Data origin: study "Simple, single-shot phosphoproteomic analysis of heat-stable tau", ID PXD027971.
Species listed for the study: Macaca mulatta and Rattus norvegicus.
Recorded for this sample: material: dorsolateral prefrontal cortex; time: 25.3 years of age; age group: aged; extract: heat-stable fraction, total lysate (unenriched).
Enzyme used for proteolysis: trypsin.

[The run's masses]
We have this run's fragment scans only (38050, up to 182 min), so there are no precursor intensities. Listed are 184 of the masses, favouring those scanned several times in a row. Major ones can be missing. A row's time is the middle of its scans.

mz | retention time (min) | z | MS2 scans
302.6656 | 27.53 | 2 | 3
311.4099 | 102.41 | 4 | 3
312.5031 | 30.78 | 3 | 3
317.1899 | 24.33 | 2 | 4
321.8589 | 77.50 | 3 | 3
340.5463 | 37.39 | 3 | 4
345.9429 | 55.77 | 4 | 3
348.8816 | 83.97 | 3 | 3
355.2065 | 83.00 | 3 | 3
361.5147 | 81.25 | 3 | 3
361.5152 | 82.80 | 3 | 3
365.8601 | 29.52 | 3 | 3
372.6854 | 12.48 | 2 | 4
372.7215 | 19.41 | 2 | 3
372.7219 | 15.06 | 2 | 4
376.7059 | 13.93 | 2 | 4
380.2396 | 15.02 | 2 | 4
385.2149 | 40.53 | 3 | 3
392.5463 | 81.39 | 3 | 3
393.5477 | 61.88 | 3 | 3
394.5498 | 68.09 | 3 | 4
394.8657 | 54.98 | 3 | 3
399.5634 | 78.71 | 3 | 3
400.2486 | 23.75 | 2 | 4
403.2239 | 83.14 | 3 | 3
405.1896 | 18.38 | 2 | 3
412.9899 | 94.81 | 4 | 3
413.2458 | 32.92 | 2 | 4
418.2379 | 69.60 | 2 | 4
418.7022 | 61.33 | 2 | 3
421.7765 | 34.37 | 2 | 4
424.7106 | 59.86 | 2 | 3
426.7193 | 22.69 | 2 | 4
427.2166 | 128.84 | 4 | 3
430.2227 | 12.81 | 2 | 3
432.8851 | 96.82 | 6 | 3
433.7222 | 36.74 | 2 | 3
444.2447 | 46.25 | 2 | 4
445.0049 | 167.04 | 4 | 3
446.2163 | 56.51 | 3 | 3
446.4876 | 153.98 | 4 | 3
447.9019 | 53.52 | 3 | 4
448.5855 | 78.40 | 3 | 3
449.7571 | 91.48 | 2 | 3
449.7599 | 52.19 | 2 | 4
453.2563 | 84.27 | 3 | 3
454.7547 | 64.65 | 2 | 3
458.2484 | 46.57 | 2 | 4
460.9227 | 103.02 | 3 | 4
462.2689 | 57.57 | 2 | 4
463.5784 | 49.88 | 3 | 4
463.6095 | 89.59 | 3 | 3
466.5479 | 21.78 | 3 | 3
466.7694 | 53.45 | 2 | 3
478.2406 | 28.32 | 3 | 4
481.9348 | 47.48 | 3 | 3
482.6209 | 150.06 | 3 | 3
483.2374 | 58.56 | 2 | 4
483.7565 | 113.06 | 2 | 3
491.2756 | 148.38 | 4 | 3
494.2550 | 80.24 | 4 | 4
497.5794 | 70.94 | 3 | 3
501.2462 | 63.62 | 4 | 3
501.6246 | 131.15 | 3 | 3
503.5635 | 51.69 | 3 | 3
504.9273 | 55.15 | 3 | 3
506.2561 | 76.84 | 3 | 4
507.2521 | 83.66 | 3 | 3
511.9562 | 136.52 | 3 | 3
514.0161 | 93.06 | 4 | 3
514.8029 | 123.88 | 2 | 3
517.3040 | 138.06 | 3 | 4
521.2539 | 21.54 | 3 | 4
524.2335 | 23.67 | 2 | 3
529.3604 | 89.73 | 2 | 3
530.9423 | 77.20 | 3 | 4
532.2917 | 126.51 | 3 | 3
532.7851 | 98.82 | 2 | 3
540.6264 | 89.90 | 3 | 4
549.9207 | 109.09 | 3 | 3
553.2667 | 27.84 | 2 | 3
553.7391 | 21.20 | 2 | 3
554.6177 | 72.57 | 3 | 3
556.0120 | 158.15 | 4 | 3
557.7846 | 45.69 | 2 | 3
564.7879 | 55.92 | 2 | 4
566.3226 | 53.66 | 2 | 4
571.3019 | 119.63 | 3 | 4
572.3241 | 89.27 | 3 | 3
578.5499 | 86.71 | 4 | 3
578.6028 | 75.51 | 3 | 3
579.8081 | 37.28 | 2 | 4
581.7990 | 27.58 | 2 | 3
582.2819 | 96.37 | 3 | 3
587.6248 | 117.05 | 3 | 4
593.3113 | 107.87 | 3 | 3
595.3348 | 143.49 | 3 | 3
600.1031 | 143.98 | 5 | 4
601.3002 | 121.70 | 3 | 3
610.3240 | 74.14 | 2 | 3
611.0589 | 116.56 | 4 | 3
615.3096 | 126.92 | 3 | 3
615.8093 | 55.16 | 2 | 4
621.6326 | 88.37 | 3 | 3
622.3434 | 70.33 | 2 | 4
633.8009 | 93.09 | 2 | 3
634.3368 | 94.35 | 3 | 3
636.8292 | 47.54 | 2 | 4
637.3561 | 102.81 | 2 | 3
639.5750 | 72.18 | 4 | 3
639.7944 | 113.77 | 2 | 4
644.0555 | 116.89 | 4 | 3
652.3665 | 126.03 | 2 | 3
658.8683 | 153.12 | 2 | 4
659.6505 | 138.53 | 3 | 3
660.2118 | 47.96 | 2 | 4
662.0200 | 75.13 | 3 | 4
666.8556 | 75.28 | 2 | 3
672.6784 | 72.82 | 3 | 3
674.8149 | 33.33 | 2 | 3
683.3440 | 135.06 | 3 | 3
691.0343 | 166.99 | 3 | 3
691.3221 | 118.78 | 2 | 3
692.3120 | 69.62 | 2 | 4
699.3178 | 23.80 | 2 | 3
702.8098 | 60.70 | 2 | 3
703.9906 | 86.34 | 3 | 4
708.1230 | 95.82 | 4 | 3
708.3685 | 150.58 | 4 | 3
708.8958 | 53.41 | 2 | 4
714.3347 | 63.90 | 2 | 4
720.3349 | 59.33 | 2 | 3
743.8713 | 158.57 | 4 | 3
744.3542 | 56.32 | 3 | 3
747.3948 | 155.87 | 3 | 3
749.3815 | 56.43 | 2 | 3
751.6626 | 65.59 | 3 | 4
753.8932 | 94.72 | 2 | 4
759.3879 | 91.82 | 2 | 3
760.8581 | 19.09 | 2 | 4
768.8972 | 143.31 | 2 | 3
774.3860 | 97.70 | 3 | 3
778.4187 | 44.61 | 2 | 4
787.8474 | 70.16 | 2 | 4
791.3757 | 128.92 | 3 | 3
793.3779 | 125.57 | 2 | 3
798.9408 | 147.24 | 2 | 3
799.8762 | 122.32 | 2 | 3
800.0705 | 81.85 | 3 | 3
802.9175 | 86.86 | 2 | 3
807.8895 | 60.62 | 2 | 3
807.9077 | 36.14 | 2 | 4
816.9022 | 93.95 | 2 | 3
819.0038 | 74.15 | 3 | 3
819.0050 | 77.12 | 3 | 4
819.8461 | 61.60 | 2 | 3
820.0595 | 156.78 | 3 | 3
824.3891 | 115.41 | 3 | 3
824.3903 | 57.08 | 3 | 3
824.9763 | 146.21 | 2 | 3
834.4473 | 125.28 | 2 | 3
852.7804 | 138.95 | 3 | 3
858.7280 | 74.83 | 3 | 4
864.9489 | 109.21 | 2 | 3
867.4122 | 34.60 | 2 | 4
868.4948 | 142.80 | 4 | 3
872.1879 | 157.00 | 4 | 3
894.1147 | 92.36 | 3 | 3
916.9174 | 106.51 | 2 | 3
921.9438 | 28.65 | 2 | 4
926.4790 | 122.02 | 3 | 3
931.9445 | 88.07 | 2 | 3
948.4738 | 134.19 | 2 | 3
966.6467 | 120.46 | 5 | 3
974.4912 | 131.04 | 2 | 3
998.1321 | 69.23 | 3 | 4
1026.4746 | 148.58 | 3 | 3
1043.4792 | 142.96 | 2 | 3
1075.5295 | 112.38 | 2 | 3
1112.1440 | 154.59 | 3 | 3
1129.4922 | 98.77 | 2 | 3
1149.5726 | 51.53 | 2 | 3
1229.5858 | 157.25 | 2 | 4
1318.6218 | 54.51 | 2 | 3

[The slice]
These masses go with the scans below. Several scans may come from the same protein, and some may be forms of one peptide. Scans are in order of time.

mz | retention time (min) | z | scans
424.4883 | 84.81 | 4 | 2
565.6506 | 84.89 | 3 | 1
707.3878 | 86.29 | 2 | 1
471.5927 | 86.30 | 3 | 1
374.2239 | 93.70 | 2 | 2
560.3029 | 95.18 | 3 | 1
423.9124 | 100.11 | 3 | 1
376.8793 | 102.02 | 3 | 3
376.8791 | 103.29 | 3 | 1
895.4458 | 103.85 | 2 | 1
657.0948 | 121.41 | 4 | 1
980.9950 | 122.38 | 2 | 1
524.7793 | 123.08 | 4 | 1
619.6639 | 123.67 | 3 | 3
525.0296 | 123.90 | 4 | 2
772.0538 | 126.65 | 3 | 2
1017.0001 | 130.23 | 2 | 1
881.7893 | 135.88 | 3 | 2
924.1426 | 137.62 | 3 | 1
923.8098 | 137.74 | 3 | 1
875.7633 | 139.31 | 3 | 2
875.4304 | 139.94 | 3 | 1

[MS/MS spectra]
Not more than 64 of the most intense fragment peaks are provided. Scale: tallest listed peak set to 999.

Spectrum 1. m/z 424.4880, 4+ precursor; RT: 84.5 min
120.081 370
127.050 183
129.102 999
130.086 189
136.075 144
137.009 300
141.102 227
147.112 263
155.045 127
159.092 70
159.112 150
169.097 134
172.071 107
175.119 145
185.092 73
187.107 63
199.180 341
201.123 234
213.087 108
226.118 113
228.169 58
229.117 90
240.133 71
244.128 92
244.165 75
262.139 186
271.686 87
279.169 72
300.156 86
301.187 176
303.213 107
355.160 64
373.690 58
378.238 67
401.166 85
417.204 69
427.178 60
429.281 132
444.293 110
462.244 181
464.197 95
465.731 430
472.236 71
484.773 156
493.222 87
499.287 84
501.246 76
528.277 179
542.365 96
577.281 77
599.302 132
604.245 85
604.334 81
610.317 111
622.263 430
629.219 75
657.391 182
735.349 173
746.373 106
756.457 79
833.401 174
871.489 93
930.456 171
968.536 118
Fragment matches: 129.102 (y1-H2O), 130.086 (y1-NH3), 147.112 (y1), 201.123 (a2), 229.117 (b2), 244.165 (y2), 271.686 (y5++), 301.187 (y3), 401.166 (b4), 427.178 (internal-PDVD), 429.281 (y4), 484.773 (y9++), 542.365 (y5), 610.317 (b6-H2O), 657.391 (y6), 756.457 (y7), 871.489 (y8), 968.536 (y9)
Match: VEGDVKVPDVDIKGPK
How sure: high, 90%
Protein: AHNAK nucleoprotein (AHNAK, F6S2X3)

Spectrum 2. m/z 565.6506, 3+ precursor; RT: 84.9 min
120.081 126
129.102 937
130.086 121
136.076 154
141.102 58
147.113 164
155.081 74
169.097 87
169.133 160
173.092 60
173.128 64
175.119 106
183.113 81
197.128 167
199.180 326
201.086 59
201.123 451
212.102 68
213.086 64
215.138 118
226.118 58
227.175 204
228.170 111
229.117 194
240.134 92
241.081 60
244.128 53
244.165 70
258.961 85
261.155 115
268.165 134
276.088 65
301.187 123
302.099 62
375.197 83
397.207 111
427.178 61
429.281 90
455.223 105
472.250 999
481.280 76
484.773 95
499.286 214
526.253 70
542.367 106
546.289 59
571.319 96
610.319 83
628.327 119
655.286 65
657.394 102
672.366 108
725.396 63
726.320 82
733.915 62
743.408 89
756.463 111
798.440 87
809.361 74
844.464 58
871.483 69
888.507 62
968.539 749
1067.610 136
Same neutral mass as scan 1, at another charge and at about the same time. Recurring here: scan 1's y3, y4, y5, y6, y7, y8, y9 and y9++.
Fragment matches: 129.102 (y1-H2O), 130.086 (y1-NH3), 147.113 (y1), 201.123 (a2), 229.117 (b2), 244.165 (y2), 301.187 (y3), 302.099 (internal-EGD), 429.281 (y4), 484.773 (y9++), 542.367 (y5), 610.319 (b6-H2O), 628.327 (b6), 657.394 (y6), 725.396 (y14-NH3++), 733.915 (y14++), 756.463 (y7), 798.440 (y15++), 871.483 (y8), 968.539 (y9), 1067.610 (y10)
Match: VEGDVKVPDVDIKGPK
How sure: very high, 99%
Protein: AHNAK nucleoprotein (AHNAK, F6S2X3)

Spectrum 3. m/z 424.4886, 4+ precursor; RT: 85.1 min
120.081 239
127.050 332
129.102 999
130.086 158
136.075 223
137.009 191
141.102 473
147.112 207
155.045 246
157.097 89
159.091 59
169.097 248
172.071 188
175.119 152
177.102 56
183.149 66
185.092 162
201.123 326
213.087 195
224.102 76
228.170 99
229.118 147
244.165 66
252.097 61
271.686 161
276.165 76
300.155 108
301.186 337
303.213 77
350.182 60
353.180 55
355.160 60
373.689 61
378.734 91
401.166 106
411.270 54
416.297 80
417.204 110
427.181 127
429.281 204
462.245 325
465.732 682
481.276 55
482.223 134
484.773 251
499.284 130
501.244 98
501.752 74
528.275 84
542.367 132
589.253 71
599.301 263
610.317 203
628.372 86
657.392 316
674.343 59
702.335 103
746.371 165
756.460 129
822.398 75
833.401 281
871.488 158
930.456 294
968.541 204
Same precursor as scan 1. Recurring here: that scan's y4, y5, y5++, y6, y7, y8, y9 and y9++.
Fragment matches: 129.102 (y1-H2O), 130.086 (y1-NH3), 147.112 (y1), 201.123 (a2), 229.118 (b2), 244.165 (y2), 271.686 (y5++), 301.186 (y3), 378.734 (y7++), 401.166 (b4), 411.270 (y4-H2O), 427.181 (internal-PDVD), 429.281 (y4), 482.223 (b5-H2O), 484.773 (y9++), 542.367 (y5), 610.317 (b6-H2O), 657.392 (y6), 756.460 (y7), 871.488 (y8), 968.541 (y9)
Match: VEGDVKVPDVDIKGPK
How sure: high, 90%
Protein: AHNAK nucleoprotein (AHNAK, F6S2X3)
Likely co-fragmented peptide: GNPAPSFHWTR [z=3] - 172.071 (b2), 175.119 (y1), 276.165 (y2), 462.245 (y3), 599.301 (y4), 746.371 (y5), 833.401 (y6), 930.456 (y7)

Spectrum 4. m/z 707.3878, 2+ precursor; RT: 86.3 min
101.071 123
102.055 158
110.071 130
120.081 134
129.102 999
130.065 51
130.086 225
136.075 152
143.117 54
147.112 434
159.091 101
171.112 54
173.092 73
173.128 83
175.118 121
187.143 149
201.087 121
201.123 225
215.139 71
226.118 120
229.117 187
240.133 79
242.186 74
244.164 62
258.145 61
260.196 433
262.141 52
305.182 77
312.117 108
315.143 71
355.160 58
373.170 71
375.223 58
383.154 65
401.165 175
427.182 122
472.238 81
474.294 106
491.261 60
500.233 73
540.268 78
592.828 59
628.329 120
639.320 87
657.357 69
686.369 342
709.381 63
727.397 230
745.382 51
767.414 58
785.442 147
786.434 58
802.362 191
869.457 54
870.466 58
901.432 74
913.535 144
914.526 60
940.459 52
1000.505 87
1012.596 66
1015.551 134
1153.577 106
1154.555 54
Fragment matches: 102.055 (Imm-E), 129.102 (y1-H2O), 130.086 (y1-NH3), 147.112 (y1), 201.123 (a2), 229.117 (b2), 242.186 (y2-H2O), 258.145 (a3), 260.196 (y2), 373.170 (a4), 375.223 (y3), 383.154 (b4-H2O), 401.165 (b4), 427.182 (internal-PDVD), 472.238 (a5), 474.294 (y4), 500.233 (b5), 540.268 (internal-PDVDI), 592.828 (y11++), 628.329 (b6), 686.369 (y6), 709.381 (b7-H2O), 727.397 (b7), 785.442 (y7), 913.535 (y8), 1012.596 (y9), 1153.577 (b11)
Match: VEGDVKVPDVDIK via the M+1 peak
How sure: very high, 99%
Protein: AHNAK nucleoprotein (AHNAK, F6S2X3)

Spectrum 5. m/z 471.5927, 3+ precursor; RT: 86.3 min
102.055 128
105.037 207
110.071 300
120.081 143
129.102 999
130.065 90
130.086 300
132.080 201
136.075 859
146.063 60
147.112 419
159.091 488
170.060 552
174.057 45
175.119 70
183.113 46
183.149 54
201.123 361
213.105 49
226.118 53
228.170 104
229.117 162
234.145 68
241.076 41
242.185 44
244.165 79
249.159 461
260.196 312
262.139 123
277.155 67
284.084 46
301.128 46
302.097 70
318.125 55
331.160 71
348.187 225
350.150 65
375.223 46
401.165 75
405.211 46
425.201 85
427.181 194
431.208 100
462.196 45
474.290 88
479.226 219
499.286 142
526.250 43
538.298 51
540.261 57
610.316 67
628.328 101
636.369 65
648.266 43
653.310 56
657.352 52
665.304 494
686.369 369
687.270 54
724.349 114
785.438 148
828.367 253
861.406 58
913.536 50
Against scan 1, the neutral mass is about 282.17 Da lighter. Recurring here: scan 1's b2, b4 and y1. Shifted by that mass: scan 1's y5 to 260.196 (y2 here), y6 to 375.223 (y3 here), y7 to 474.290 (y4 here), y9 to 686.369 (y6 here).
Fragment matches: 102.055 (Imm-E), 129.102 (y1-H2O), 130.086 (y1-NH3), 147.112 (y1), 201.123 (a2), 229.117 (b2), 242.185 (y2-H2O), 260.196 (y2), 284.084 (internal-EGD-H2O), 302.097 (internal-EGD), 375.223 (y3), 401.165 (b4), 427.181 (internal-PDVD), 474.290 (y4), 540.261 (internal-PDVDI), 610.316 (b6-H2O), 628.328 (b6), 657.352 (y12++), 686.369 (y6), 785.438 (y7), 913.536 (y8)
Match: VEGDVKVPDVDIK
How sure: very high, 99%
Protein: AHNAK nucleoprotein (AHNAK, F6S2X3)
Likely co-fragmented peptide: IYWMNSK [z=2] - 234.145 (y2), 277.155 (b2), 348.187 (y3), 479.226 (y4), 665.304 (y5), 828.367 (y6)

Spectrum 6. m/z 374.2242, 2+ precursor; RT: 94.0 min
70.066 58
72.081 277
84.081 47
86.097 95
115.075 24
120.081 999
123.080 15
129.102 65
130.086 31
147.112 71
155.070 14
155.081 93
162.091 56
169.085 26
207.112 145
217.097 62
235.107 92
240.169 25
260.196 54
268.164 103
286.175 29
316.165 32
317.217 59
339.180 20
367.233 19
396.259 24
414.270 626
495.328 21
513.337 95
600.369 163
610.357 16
Fragment matches: 70.066 (Imm-P), 72.081 (Imm-V), 84.081 (Imm-K-NH3), 86.097 (Imm-L/I), 120.081 (Imm-F), 129.102 (y1-H2O), 130.086 (y1-NH3), 147.112 (y1), 155.081 (internal-PG), 207.112 (a2), 217.097 (b2-H2O), 235.107 (b2), 260.196 (y2), 268.164 (internal-PGL), 316.165 (b3-H2O), 317.217 (y3), 367.233 (internal-VPGL), 396.259 (y4-H2O), 414.270 (y4), 513.337 (y5), 600.369 (y6)
Match: FSVPGLK
How sure: very high, 99%
Protein: AHNAK nucleoprotein (AHNAK, F6S2X3)

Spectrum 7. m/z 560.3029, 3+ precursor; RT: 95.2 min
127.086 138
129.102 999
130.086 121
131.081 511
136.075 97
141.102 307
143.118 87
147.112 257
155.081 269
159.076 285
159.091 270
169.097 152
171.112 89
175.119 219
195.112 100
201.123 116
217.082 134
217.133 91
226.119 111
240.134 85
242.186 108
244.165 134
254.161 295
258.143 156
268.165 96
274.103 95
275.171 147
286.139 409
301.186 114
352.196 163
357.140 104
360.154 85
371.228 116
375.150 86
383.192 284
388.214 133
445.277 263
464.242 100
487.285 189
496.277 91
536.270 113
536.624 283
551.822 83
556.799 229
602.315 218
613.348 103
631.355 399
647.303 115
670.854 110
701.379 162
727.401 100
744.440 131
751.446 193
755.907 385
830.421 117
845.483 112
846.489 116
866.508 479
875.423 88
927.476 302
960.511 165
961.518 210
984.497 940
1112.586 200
Fragment matches: 129.102 (y1-H2O), 130.086 (y1-NH3), 141.102 (a2), 147.112 (y1), 169.097 (b2), 226.119 (b3), 244.165 (y2), 268.165 (internal-PGL), 286.139 (internal-GLD), 301.186 (y3), 383.192 (internal-PGLD), 388.214 (y4), 464.242 (y9++), 487.285 (y5), 496.277 (internal-PGLDI), 536.624 (y16+++), 556.799 (y11++), 602.315 (y6), 670.854 (y13++), 701.379 (y7), 727.401 (y14++), 755.907 (y15++), 830.421 (y8), 927.476 (y9), 960.511 (b10-H2O), 984.497 (y10), 1112.586 (y11)
Match: APGLDIKGPEVDVSGPK
How sure: very high, 99%
Protein: AHNAK nucleoprotein (AHNAK, F6S2X3)
Likely co-fragmented peptide: SADTLWGIQK [z=2] - 159.076 (b2), 274.103 (b3), 275.171 (y2), 375.150 (b4), 445.277 (y4), 631.355 (y5), 744.440 (y6), 845.483 (y7)

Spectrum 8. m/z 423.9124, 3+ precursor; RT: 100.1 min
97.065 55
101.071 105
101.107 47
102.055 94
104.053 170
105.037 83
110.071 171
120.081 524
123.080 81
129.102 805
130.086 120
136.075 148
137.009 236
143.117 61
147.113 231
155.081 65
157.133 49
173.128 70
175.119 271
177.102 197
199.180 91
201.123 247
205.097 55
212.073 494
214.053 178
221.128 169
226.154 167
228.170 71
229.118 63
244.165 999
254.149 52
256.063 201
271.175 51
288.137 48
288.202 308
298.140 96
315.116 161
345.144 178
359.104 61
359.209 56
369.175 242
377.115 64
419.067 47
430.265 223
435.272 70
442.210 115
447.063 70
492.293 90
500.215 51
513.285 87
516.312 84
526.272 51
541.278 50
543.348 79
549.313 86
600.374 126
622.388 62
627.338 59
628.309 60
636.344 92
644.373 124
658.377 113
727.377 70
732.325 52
Fragment matches: 101.107 (Imm-K), 104.053 (Imm-M), 129.102 (y1-H2O), 130.086 (y1-NH3), 147.113 (y1), 226.154 (y2-H2O), 228.170 (b2), 244.165 (y2), 254.149 (internal-PGV), 359.209 (b3), 369.175 (internal-PGVD), 430.265 (y4), 513.285 (b5), 543.348 (y5), 658.377 (y6), 727.377 (b7)
Match: VKMPGVDISVPK
How sure: very high, 99%
Protein: AHNAK nucleoprotein (AHNAK, F6S2X3)

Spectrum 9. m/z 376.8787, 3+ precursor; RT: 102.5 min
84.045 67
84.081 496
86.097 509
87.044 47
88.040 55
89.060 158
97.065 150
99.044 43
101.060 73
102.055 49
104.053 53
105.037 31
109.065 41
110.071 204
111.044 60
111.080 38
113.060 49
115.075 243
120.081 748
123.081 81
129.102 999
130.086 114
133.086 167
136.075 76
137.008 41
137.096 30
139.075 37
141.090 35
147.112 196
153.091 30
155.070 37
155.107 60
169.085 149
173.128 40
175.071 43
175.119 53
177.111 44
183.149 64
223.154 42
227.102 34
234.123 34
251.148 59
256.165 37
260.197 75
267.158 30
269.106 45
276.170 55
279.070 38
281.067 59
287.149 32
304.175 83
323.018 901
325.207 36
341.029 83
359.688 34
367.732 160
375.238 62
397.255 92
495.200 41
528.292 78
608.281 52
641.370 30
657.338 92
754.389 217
Fragment matches: 84.045 (Imm-E-H2O), 84.081 (Imm-K-NH3), 86.097 (Imm-L/I), 102.055 (Imm-E), 104.053 (Imm-M), 110.071 (Imm-H), 120.081 (Imm-F), 129.102 (y1-H2O), 130.086 (y1-NH3), 147.112 (y1), 260.197 (y2), 276.170 (b2), 375.238 (b3), 397.255 (y3), 495.200 (internal-PEMH), 528.292 (y4), 608.281 (internal-PEMHL), 657.338 (y5), 754.389 (y6)
Match: FKVPEMHLK
How sure: very high, 99%
Protein: AHNAK nucleoprotein (AHNAK, F6S2X3)

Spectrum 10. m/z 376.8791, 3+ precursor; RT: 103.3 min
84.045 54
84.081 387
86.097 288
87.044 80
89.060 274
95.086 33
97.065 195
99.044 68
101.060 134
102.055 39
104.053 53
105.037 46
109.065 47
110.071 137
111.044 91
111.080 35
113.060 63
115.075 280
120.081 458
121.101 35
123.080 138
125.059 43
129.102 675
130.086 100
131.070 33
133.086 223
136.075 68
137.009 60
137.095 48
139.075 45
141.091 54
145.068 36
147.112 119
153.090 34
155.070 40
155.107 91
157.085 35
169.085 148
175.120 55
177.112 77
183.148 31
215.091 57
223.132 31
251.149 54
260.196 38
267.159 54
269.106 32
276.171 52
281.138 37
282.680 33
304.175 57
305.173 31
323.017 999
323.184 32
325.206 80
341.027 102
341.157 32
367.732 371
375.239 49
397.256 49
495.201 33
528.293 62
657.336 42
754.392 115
Same precursor as scan 9. The peaks in common include scan 9's b2, b3, y1, y2, y3, y4, y5 and y6.
Fragment matches: 84.045 (Imm-E-H2O), 84.081 (Imm-K-NH3), 86.097 (Imm-L/I), 102.055 (Imm-E), 104.053 (Imm-M), 110.071 (Imm-H), 120.081 (Imm-F), 129.102 (y1-H2O), 130.086 (y1-NH3), 147.112 (y1), 260.196 (y2), 276.171 (b2), 375.239 (b3), 397.256 (y3), 495.201 (internal-PEMH), 528.293 (y4), 657.336 (y5), 754.392 (y6)
Match: FKVPEMHLK
How sure: very high, 99%
Protein: AHNAK nucleoprotein (AHNAK, F6S2X3)

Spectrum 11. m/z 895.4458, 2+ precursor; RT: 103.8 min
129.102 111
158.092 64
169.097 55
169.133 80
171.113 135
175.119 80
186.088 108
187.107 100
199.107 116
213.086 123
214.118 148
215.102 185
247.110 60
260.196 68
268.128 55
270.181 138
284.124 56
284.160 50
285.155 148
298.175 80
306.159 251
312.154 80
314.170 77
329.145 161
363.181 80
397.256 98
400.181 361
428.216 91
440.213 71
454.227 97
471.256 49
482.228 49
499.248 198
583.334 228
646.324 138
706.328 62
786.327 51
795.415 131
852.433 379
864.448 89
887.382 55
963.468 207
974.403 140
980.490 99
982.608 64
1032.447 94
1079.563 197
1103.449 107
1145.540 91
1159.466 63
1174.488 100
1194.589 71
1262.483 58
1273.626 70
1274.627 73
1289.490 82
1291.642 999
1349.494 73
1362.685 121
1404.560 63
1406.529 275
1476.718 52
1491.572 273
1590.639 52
Fragment matches: 129.102 (y1-H2O), 158.092 (internal-NA-CO), 169.097 (internal-AP), 186.088 (internal-NA), 187.107 (a2), 213.086 (internal-PD), 214.118 (internal-VN), 215.102 (b2), 260.196 (y2), 284.124 (internal-APD), 285.155 (internal-VNA), 312.154 (internal-PDV), 314.170 (b3), 329.145 (internal-DVN), 397.256 (y3), 400.181 (internal-DVNA), 428.216 (b4), 440.213 (internal-PDVQ), 471.256 (a5), 482.228 (b5-NH3), 499.248 (b5), 583.334 (y4), 646.324 (y11++), 795.415 (y6), 852.433 (y7), 963.468 (y8-NH3), 980.490 (y8), 1079.563 (y9), 1194.589 (y10), 1273.626 (y11-H2O), 1274.627 (y11-NH3), 1291.642 (y11), 1362.685 (y12), 1476.718 (y13)
Match: VDVNAPDVQGPDWHLK
How sure: very high, 99%
Protein: AHNAK nucleoprotein (AHNAK, F6S2X3)

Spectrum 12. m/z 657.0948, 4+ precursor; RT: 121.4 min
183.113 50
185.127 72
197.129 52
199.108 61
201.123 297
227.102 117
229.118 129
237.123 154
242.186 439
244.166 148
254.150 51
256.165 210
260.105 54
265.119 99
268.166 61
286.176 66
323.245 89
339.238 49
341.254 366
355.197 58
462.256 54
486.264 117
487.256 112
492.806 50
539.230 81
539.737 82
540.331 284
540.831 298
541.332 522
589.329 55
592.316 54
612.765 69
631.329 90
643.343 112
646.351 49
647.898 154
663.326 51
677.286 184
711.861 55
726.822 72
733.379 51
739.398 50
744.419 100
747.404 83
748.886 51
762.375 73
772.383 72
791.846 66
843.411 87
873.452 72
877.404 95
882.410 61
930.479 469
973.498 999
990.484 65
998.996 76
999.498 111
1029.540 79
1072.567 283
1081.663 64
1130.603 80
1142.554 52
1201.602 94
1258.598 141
Fragment matches: 201.123 (a2), 229.118 (b2), 486.264 (y5), 762.375 (y7), 877.404 (y8), 990.484 (y9), 998.996 (y19++), 999.498 (y19++ iso1), 1258.598 (y12)
Match: VEGTLKGPEVDLKGPNLDFEGPNAK via the M+1 peak
How sure: high, 90%
Protein: AHNAK nucleoprotein (AHNAK, F6S2X3)

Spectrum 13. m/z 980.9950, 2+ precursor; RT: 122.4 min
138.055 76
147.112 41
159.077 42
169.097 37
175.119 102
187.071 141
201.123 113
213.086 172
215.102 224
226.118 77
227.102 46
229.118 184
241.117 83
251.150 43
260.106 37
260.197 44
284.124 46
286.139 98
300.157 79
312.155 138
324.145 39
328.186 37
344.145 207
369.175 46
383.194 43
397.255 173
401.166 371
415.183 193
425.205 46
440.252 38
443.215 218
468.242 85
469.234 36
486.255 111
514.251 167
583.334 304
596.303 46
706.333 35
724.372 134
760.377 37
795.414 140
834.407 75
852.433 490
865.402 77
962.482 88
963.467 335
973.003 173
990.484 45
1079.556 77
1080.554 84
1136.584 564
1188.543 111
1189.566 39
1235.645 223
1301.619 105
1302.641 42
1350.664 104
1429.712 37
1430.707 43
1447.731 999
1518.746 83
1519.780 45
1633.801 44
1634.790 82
Fragment matches: 147.112 (y1), 159.077 (internal-DA-CO), 169.097 (internal-AP), 187.071 (internal-DA), 201.123 (internal-DI-CO), 213.086 (internal-PD), 215.102 (b2), 229.118 (internal-DI), 251.150 (internal-HL), 260.197 (y2), 284.124 (internal-DAP), 300.157 (internal-IDA), 312.155 (internal-PDV), 324.145 (internal-WH), 328.186 (b3), 344.145 (internal-DID), 369.175 (internal-PDVG), 383.194 (internal-APDV), 397.255 (y3), 415.183 (internal-DIDA), 425.205 (b4-H2O), 443.215 (b4), 468.242 (internal-PDVGV), 486.255 (a5), 514.251 (b5), 583.334 (y4), 596.303 (internal-PDVGVQ), 724.372 (y13++), 795.414 (y6), 852.433 (y7), 962.482 (y8-H2O), 963.467 (b10-H2O), 1079.556 (y9), 1080.554 (y9 iso1), 1136.584 (y10), 1235.645 (y11), 1350.664 (y12), 1429.712 (y13-H2O), 1430.707 (y13-NH3), 1447.731 (y13), 1633.801 (y15)
Match: VDIDAPDVGVQGPDWHLK
How sure: very high, 99%
Protein: AHNAK nucleoprotein (AHNAK, F6S2X3)

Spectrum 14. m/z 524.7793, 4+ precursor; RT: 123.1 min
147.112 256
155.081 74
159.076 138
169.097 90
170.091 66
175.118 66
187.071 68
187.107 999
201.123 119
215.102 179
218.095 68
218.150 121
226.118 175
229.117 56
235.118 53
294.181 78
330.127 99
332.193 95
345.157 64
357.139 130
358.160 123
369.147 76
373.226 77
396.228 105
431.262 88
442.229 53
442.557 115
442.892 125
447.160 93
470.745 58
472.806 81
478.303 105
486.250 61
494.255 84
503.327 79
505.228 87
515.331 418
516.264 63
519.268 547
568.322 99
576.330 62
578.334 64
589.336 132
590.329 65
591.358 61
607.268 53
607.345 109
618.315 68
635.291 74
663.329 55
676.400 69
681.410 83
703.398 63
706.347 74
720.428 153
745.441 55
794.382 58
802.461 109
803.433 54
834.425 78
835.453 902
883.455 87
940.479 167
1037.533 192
Fragment matches: 147.112 (y1), 201.123 (y2-NH3), 218.150 (y2), 226.118 (internal-APG), 332.193 (y3), 357.139 (internal-PGSD), 373.226 (b3), 431.262 (y4), 442.229 (y8++), 470.745 (y9++), 486.250 (b9-NH3++), 519.268 (y10++), 568.322 (y5), 681.410 (y6), 883.455 (y8), 940.479 (y9), 1037.533 (y10)
Match: MKLPQFGVSAPGSDLHVNAK
How sure: very high, 99%
Protein: AHNAK nucleoprotein (AHNAK, F6S2X3)

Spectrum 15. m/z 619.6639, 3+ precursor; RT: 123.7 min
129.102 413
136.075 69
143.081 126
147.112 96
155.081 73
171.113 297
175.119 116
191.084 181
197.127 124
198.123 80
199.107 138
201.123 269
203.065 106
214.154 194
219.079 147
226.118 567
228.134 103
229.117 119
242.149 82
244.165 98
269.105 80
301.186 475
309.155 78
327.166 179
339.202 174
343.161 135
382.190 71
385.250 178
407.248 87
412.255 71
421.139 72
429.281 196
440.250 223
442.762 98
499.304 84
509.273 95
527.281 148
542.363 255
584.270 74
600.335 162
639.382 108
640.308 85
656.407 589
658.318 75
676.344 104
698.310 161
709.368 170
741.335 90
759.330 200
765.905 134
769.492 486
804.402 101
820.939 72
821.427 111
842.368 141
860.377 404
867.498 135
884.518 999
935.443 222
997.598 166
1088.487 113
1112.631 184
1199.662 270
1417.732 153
Fragment matches: 129.102 (y1-H2O), 147.112 (y1), 155.081 (internal-GP), 171.113 (a2), 191.084 (internal-SM-CO), 198.123 (internal-PQ-CO), 199.107 (b2), 201.123 (internal-IS), 203.065 (internal-SD), 214.154 (internal-QI-CO), 219.079 (internal-SM), 226.118 (internal-PQ), 228.134 (internal-LN), 229.117 (internal-DI), 242.149 (internal-QI), 244.165 (y2), 301.186 (y3), 309.155 (b3-H2O), 327.166 (b3), 339.202 (internal-PQI), 343.161 (internal-DLN), 385.250 (y7++), 412.255 (y4-NH3), 421.139 (internal-SMSD), 429.281 (y4), 440.250 (b4), 442.762 (y8++), 499.304 (y9++), 509.273 (b5-H2O), 527.281 (b5), 542.363 (y5), 600.335 (y11++), 639.382 (y6-NH3), 640.308 (b6-H2O), 656.407 (y6), 658.318 (b6), 709.368 (y13++), 765.905 (y14++), 769.492 (y7), 820.939 (y15-H2O++), 821.427 (y15-NH3++), 842.368 (b8-H2O), 860.377 (b8), 867.498 (y8-NH3), 884.518 (y8), 997.598 (y9), 1088.487 (b10), 1112.631 (y10), 1199.662 (y11), 1417.732 (y13)
Match: TPQISMSDIDLNLKGPK
How sure: very high, 98%
Protein: AHNAK nucleoprotein (AHNAK, F6S2X3)

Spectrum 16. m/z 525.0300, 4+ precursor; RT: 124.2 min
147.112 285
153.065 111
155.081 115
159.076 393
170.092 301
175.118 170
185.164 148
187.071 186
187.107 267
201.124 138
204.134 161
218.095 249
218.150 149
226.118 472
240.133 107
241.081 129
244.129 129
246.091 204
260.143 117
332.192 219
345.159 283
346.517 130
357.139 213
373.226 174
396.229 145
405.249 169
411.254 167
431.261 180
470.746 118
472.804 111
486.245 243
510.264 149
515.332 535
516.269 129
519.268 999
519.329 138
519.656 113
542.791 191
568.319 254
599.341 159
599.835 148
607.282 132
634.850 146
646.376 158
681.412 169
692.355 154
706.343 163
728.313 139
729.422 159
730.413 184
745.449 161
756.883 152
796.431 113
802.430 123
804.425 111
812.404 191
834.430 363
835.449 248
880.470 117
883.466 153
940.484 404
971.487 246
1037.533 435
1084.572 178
Fragment matches: 147.112 (y1), 201.124 (y2-NH3), 218.150 (y2), 226.118 (internal-APG), 244.129 (internal-GVS), 260.143 (b2), 332.192 (y3), 346.517 (y10+++), 357.139 (internal-PGSD), 373.226 (b3), 431.261 (y4), 470.746 (y9++), 510.264 (y10-H2O++), 519.268 (y10++), 568.319 (y5), 607.282 (internal-PGSDLH), 796.431 (y7), 802.430 (b7), 883.466 (y8), 940.484 (y9), 1037.533 (y10)
Match: MKLPQFGVSAPGSDLHVNAK via the M+1 peak
How sure: very high, 99%
Protein: AHNAK nucleoprotein (AHNAK, F6S2X3)

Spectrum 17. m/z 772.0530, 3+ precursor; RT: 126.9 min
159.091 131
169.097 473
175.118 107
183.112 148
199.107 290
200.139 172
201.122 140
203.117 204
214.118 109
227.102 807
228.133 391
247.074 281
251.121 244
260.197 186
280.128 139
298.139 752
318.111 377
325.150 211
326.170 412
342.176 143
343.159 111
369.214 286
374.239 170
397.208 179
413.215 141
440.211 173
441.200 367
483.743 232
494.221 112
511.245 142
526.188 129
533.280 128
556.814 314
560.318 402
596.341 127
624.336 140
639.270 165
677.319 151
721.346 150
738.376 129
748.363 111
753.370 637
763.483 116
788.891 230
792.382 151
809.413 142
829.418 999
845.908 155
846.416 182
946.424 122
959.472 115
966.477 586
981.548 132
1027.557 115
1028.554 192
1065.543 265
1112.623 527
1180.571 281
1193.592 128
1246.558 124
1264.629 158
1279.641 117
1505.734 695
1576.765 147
Fragment matches: 159.091 (Imm-W), 169.097 (b2), 199.107 (internal-PE-CO), 200.139 (internal-NL-CO), 214.118 (internal-VN), 227.102 (internal-PE), 228.133 (internal-NL), 260.197 (y2), 280.128 (b3-H2O), 298.139 (b3), 325.150 (internal-EVN-H2O), 326.170 (internal-PEV), 342.176 (internal-NLN), 343.159 (internal-EVN), 369.214 (a4), 374.239 (y3), 397.208 (b4), 413.215 (internal-NLNA), 440.211 (internal-PEVN), 441.200 (internal-PEVD), 483.743 (y8++), 494.221 (b5-NH3), 511.245 (b5), 533.280 (y9++), 560.318 (y4), 596.341 (a6), 624.336 (b6), 677.319 (internal-PEVDVH), 721.346 (b7-NH3), 738.376 (b7), 753.370 (y13++), 788.891 (y14++), 792.382 (b8-NH3), 809.413 (b8), 829.418 (y7), 845.908 (y15++), 846.416 (y15++ iso1), 959.472 (y17++), 966.477 (y8), 1065.543 (y9), 1180.571 (y10), 1279.641 (y11), 1505.734 (y13), 1576.765 (y14)
Match: APEVNLNAPEVDVHGPDWNLK
How sure: very high, 99%
Protein: AHNAK nucleoprotein (AHNAK, F6S2X3)

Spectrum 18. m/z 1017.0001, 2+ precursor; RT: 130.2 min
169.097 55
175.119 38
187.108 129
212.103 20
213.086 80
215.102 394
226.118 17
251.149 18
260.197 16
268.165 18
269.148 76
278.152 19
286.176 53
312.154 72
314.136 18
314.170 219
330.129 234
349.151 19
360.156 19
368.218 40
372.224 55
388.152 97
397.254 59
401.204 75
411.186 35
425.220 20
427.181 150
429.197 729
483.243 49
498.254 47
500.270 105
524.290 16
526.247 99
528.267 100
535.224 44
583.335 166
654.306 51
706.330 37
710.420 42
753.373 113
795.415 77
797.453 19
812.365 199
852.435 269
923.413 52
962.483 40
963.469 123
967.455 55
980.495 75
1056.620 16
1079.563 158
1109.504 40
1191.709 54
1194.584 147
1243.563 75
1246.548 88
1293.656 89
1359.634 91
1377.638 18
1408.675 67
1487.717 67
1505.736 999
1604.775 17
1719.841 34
Fragment matches: 187.108 (a2), 213.086 (internal-PD), 215.102 (b2), 251.149 (internal-HL), 260.197 (y2), 286.176 (a3), 312.154 (internal-DVP), 314.170 (b3), 330.129 (internal-DVD), 397.254 (y3), 401.204 (a4), 411.186 (b4-H2O), 427.181 (internal-DVPD), 429.197 (b4), 500.270 (a5), 526.247 (internal-PDVDV), 528.267 (b5), 583.335 (y4), 654.306 (internal-PDVDVQ), 753.373 (y13++), 795.415 (y6), 852.435 (y7), 962.483 (y8-H2O), 963.469 (y8-NH3), 980.495 (y8), 1079.563 (y9), 1194.584 (y10), 1293.656 (y11), 1408.675 (y12), 1487.717 (y13-H2O), 1505.736 (y13), 1719.841 (y15)
Match: VDVDVPDVDVQGPDWHLK
How sure: very high, 99%
Protein: AHNAK nucleoprotein (AHNAK, F6S2X3)
Likely co-fragmented peptide: NSFSFSDEKLNSPTDSTPALLSPAVAPQK [z=3] - 349.151 (b3), 372.224 (y3), 710.420 (y7), 797.453 (y8), 1191.709 (y12)

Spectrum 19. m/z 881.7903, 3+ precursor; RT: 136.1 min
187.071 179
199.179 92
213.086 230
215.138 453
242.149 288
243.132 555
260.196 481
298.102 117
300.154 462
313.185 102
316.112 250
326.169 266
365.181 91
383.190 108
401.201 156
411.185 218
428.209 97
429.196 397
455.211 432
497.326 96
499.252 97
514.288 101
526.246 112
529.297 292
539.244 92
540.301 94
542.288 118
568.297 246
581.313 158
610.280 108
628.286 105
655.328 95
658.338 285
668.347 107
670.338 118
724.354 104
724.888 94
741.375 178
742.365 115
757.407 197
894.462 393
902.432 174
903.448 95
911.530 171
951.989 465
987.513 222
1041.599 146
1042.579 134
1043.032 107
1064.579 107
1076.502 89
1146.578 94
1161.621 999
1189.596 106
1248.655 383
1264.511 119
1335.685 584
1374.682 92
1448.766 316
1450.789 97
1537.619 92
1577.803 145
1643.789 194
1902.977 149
Fragment matches: 187.071 (internal-EG), 213.086 (internal-PD), 215.138 (a2), 242.149 (internal-LQ), 243.132 (b2), 260.196 (y2), 298.102 (internal-EGE-H2O), 300.154 (b3), 313.185 (internal-LQA), 316.112 (internal-EGE), 326.169 (internal-PDL), 383.190 (internal-VEGP), 401.201 (a4), 411.185 (b4-H2O), 428.209 (internal-GELQ), 429.196 (b4), 455.211 (internal-PDLE), 529.297 (y5), 568.297 (internal-PDLEL), 581.313 (y11++), 655.328 (internal-PDLELS), 658.338 (y6), 668.347 (y13++), 670.338 (b6), 724.354 (b7-NH3), 724.888 (y14++), 741.375 (b7), 757.407 (y7), 894.462 (y8), 951.989 (y18++), 987.513 (y19++), 1043.032 (y20-NH3++), 1064.579 (y10), 1161.621 (y11), 1248.655 (y12), 1335.685 (y13), 1448.766 (y14), 1577.803 (y15), 1902.977 (y18)
Match: LEGELQAPDLELSSPGIHVEGPDIK
How sure: very high, 99%
Protein: AHNAK nucleoprotein (AHNAK, F6S2X3)

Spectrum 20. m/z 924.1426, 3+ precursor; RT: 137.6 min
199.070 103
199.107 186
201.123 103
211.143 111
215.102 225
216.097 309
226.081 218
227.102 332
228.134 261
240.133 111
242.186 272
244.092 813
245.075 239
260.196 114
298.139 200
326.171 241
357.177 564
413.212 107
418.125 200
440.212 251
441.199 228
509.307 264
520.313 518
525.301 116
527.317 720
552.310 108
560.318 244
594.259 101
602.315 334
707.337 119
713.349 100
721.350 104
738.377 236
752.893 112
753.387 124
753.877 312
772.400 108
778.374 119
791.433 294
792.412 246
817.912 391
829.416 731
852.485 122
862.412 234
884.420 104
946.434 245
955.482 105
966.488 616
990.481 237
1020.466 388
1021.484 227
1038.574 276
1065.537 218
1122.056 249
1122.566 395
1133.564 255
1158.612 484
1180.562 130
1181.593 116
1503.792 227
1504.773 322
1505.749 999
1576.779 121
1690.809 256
Fragment matches: 215.102 (b2), 242.186 (y2-H2O), 260.196 (y2), 298.139 (internal-APE), 326.171 (internal-PEV), 413.212 (internal-NLNA), 440.212 (internal-PEVN), 441.199 (internal-PEVD), 509.307 (b5-H2O), 527.317 (b5), 560.318 (y4), 753.387 (y13++), 772.400 (y6), 829.416 (y7), 852.485 (b8), 966.488 (y8), 1065.537 (y9), 1122.056 (y20++), 1122.566 (y20++ iso1), 1180.562 (y10), 1505.749 (y13), 1576.779 (y14), 1690.809 (y15)
Match: VDIKAPEVNLNAPEVDVHGPDWNLK via the M+1 peak
How sure: high, 85%
Also possible: VDIKAPEVN(+0.98)LNAPEVDVHGPDWNLK, very low, 5%; VDIKAPEVNLN(+0.98)APEVDVHGPDWNLK, very low, 5%
Protein: AHNAK nucleoprotein (AHNAK, F6S2X3)

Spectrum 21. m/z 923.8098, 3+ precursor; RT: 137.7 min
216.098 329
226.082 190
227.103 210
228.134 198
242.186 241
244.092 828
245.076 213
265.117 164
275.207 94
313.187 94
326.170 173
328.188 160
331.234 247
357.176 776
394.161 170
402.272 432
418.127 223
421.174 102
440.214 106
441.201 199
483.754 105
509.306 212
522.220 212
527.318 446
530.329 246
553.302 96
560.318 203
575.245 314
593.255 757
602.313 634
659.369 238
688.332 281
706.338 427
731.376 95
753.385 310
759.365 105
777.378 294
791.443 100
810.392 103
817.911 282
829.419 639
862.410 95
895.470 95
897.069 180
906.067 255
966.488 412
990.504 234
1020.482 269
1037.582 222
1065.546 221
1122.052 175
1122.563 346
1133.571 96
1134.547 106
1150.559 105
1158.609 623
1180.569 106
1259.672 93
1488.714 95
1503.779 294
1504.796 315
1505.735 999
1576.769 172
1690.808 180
Compared with scan 17, this peptide measures about 455.27 Da heavier. Recurring here: scan 17's y4, y7, y8, y9, y10, y13, y13++ and y14.
Fragment matches: 242.186 (y2-H2O), 326.170 (internal-PEV), 328.188 (b3), 440.214 (internal-PEVN), 509.306 (b5-H2O), 527.318 (b5), 560.318 (y4), 753.385 (y13++), 829.419 (y7), 966.488 (y8), 990.504 (b19-H2O++), 1065.546 (y9), 1122.052 (y20++), 1122.563 (y20++ iso1), 1180.569 (y10), 1488.714 (y13-NH3), 1505.735 (y13), 1576.769 (y14), 1690.808 (y15)
Match: VDIKAPEVNLNAPEVDVHGPDWNLK
How sure: high, 90%
Protein: AHNAK nucleoprotein (AHNAK, F6S2X3)

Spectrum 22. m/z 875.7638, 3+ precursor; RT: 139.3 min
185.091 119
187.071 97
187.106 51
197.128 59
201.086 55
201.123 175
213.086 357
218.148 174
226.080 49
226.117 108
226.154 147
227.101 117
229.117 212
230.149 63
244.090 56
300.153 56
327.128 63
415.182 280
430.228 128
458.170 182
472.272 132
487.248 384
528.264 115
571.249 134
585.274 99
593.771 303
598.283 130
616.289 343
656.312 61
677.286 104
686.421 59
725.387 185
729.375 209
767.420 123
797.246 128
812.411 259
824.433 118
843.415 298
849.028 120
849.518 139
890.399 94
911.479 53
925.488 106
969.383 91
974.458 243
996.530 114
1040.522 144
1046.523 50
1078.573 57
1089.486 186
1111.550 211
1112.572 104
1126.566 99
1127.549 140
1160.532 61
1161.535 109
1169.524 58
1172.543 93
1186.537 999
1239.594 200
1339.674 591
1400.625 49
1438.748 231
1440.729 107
Fragment matches: 185.091 (internal-PD-CO), 187.071 (b2), 197.128 (internal-VP), 201.123 (y2-NH3), 213.086 (internal-PD), 218.148 (y2), 226.154 (internal-PK), 229.117 (internal-DL), 300.153 (b3), 415.182 (b4), 430.228 (y4), 458.170 (internal-PDMN), 487.248 (y5), 528.264 (b5), 571.249 (internal-PDMNI), 593.771 (y11++), 598.283 (y6-H2O), 616.289 (y6), 729.375 (y7), 843.415 (y8), 974.458 (y9), 996.530 (b10), 1089.486 (y10), 1111.550 (b11), 1169.524 (y11-NH3), 1186.537 (y11), 1239.594 (b24++), 1339.674 (b13), 1400.625 (y13), 1438.748 (b14)
Match: ADLDISGPKVDIDVPDMNIEGPDAK via the M+1 peak
How sure: very high, 99%
Protein: AHNAK nucleoprotein (AHNAK, F6S2X3)

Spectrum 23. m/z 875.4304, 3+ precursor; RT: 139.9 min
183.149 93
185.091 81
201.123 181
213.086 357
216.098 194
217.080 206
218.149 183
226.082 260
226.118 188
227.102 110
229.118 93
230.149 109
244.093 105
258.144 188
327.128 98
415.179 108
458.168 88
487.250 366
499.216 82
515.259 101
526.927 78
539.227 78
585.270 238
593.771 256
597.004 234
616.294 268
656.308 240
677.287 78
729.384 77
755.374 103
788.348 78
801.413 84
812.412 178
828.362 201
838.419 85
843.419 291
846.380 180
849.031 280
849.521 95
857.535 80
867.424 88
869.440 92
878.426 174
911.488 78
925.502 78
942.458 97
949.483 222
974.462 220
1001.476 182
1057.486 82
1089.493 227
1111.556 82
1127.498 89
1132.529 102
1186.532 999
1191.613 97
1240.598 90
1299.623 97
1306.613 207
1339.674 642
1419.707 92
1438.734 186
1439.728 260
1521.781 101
Fragment matches: 185.091 (internal-PD-CO), 201.123 (y2-NH3), 213.086 (internal-PD), 218.149 (y2), 229.118 (internal-DL), 258.144 (internal-ISG), 415.179 (b4), 458.168 (internal-PDMN), 487.250 (y5), 585.270 (y11-NH3++), 593.771 (y11++), 616.294 (y6), 729.384 (y7), 843.419 (y8), 869.440 (p-H2O+++), 974.462 (y9), 1089.493 (y10), 1111.556 (b11), 1186.532 (y11), 1339.674 (b13), 1438.734 (b14), 1439.728 (b14 iso1)
Match: ADLDISGPKVDIDVPDMNIEGPDAK
How sure: high, 90%
Protein: AHNAK nucleoprotein (AHNAK, F6S2X3)

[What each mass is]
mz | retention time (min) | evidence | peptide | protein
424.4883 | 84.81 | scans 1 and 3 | VEGDVKVPDVDIKGPK | AHNAK
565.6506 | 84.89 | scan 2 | VEGDVKVPDVDIKGPK | AHNAK
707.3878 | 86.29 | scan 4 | VEGDVKVPDVDIK via the M+1 peak | AHNAK
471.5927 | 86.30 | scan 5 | VEGDVKVPDVDIK | AHNAK
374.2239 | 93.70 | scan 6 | FSVPGLK | AHNAK
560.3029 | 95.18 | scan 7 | APGLDIKGPEVDVSGPK | AHNAK
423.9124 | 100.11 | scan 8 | VKMPGVDISVPK | AHNAK
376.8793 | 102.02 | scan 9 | FKVPEMHLK | AHNAK
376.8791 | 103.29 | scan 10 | FKVPEMHLK | AHNAK
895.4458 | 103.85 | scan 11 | VDVNAPDVQGPDWHLK | AHNAK
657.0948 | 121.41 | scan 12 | VEGTLKGPEVDLKGPNLDFEGPNAK via the M+1 peak | AHNAK
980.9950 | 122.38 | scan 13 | VDIDAPDVGVQGPDWHLK | AHNAK
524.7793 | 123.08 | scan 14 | MKLPQFGVSAPGSDLHVNAK | AHNAK
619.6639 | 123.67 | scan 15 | TPQISMSDIDLNLKGPK | AHNAK
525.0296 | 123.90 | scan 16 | MKLPQFGVSAPGSDLHVNAK via the M+1 peak | AHNAK
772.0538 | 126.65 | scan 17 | APEVNLNAPEVDVHGPDWNLK | AHNAK
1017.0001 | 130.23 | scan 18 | VDVDVPDVDVQGPDWHLK | AHNAK
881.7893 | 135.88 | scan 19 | LEGELQAPDLELSSPGIHVEGPDIK | AHNAK
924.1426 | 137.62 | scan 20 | VDIKAPEVNLNAPEVDVHGPDWNLK via the M+1 peak | AHNAK
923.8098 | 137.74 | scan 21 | VDIKAPEVNLNAPEVDVHGPDWNLK | AHNAK
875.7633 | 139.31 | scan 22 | ADLDISGPKVDIDVPDMNIEGPDAK via the M+1 peak | AHNAK
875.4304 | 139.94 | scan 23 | ADLDISGPKVDIDVPDMNIEGPDAK | AHNAK

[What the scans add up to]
- Scans 1, 2, 3, 4, 5, 6, 7, 8, 9, 10, 11, 12, 13, 14, 15, 16, 17, 18, 19, 20, 21, 22 and 23: 16 peptides of AHNAK nucleoprotein (AHNAK, F6S2X3). These scans cover residues 2429-2444, 2555-2572, 3051-3066, 3112-3136, 3259-3275, 3384-3408, 3417-3423, 3668-3676, 4105-4122, 4451-4467, 4809-4833, 5048-5072, 5078-5089 and 5341-5360 of its 5825 residues.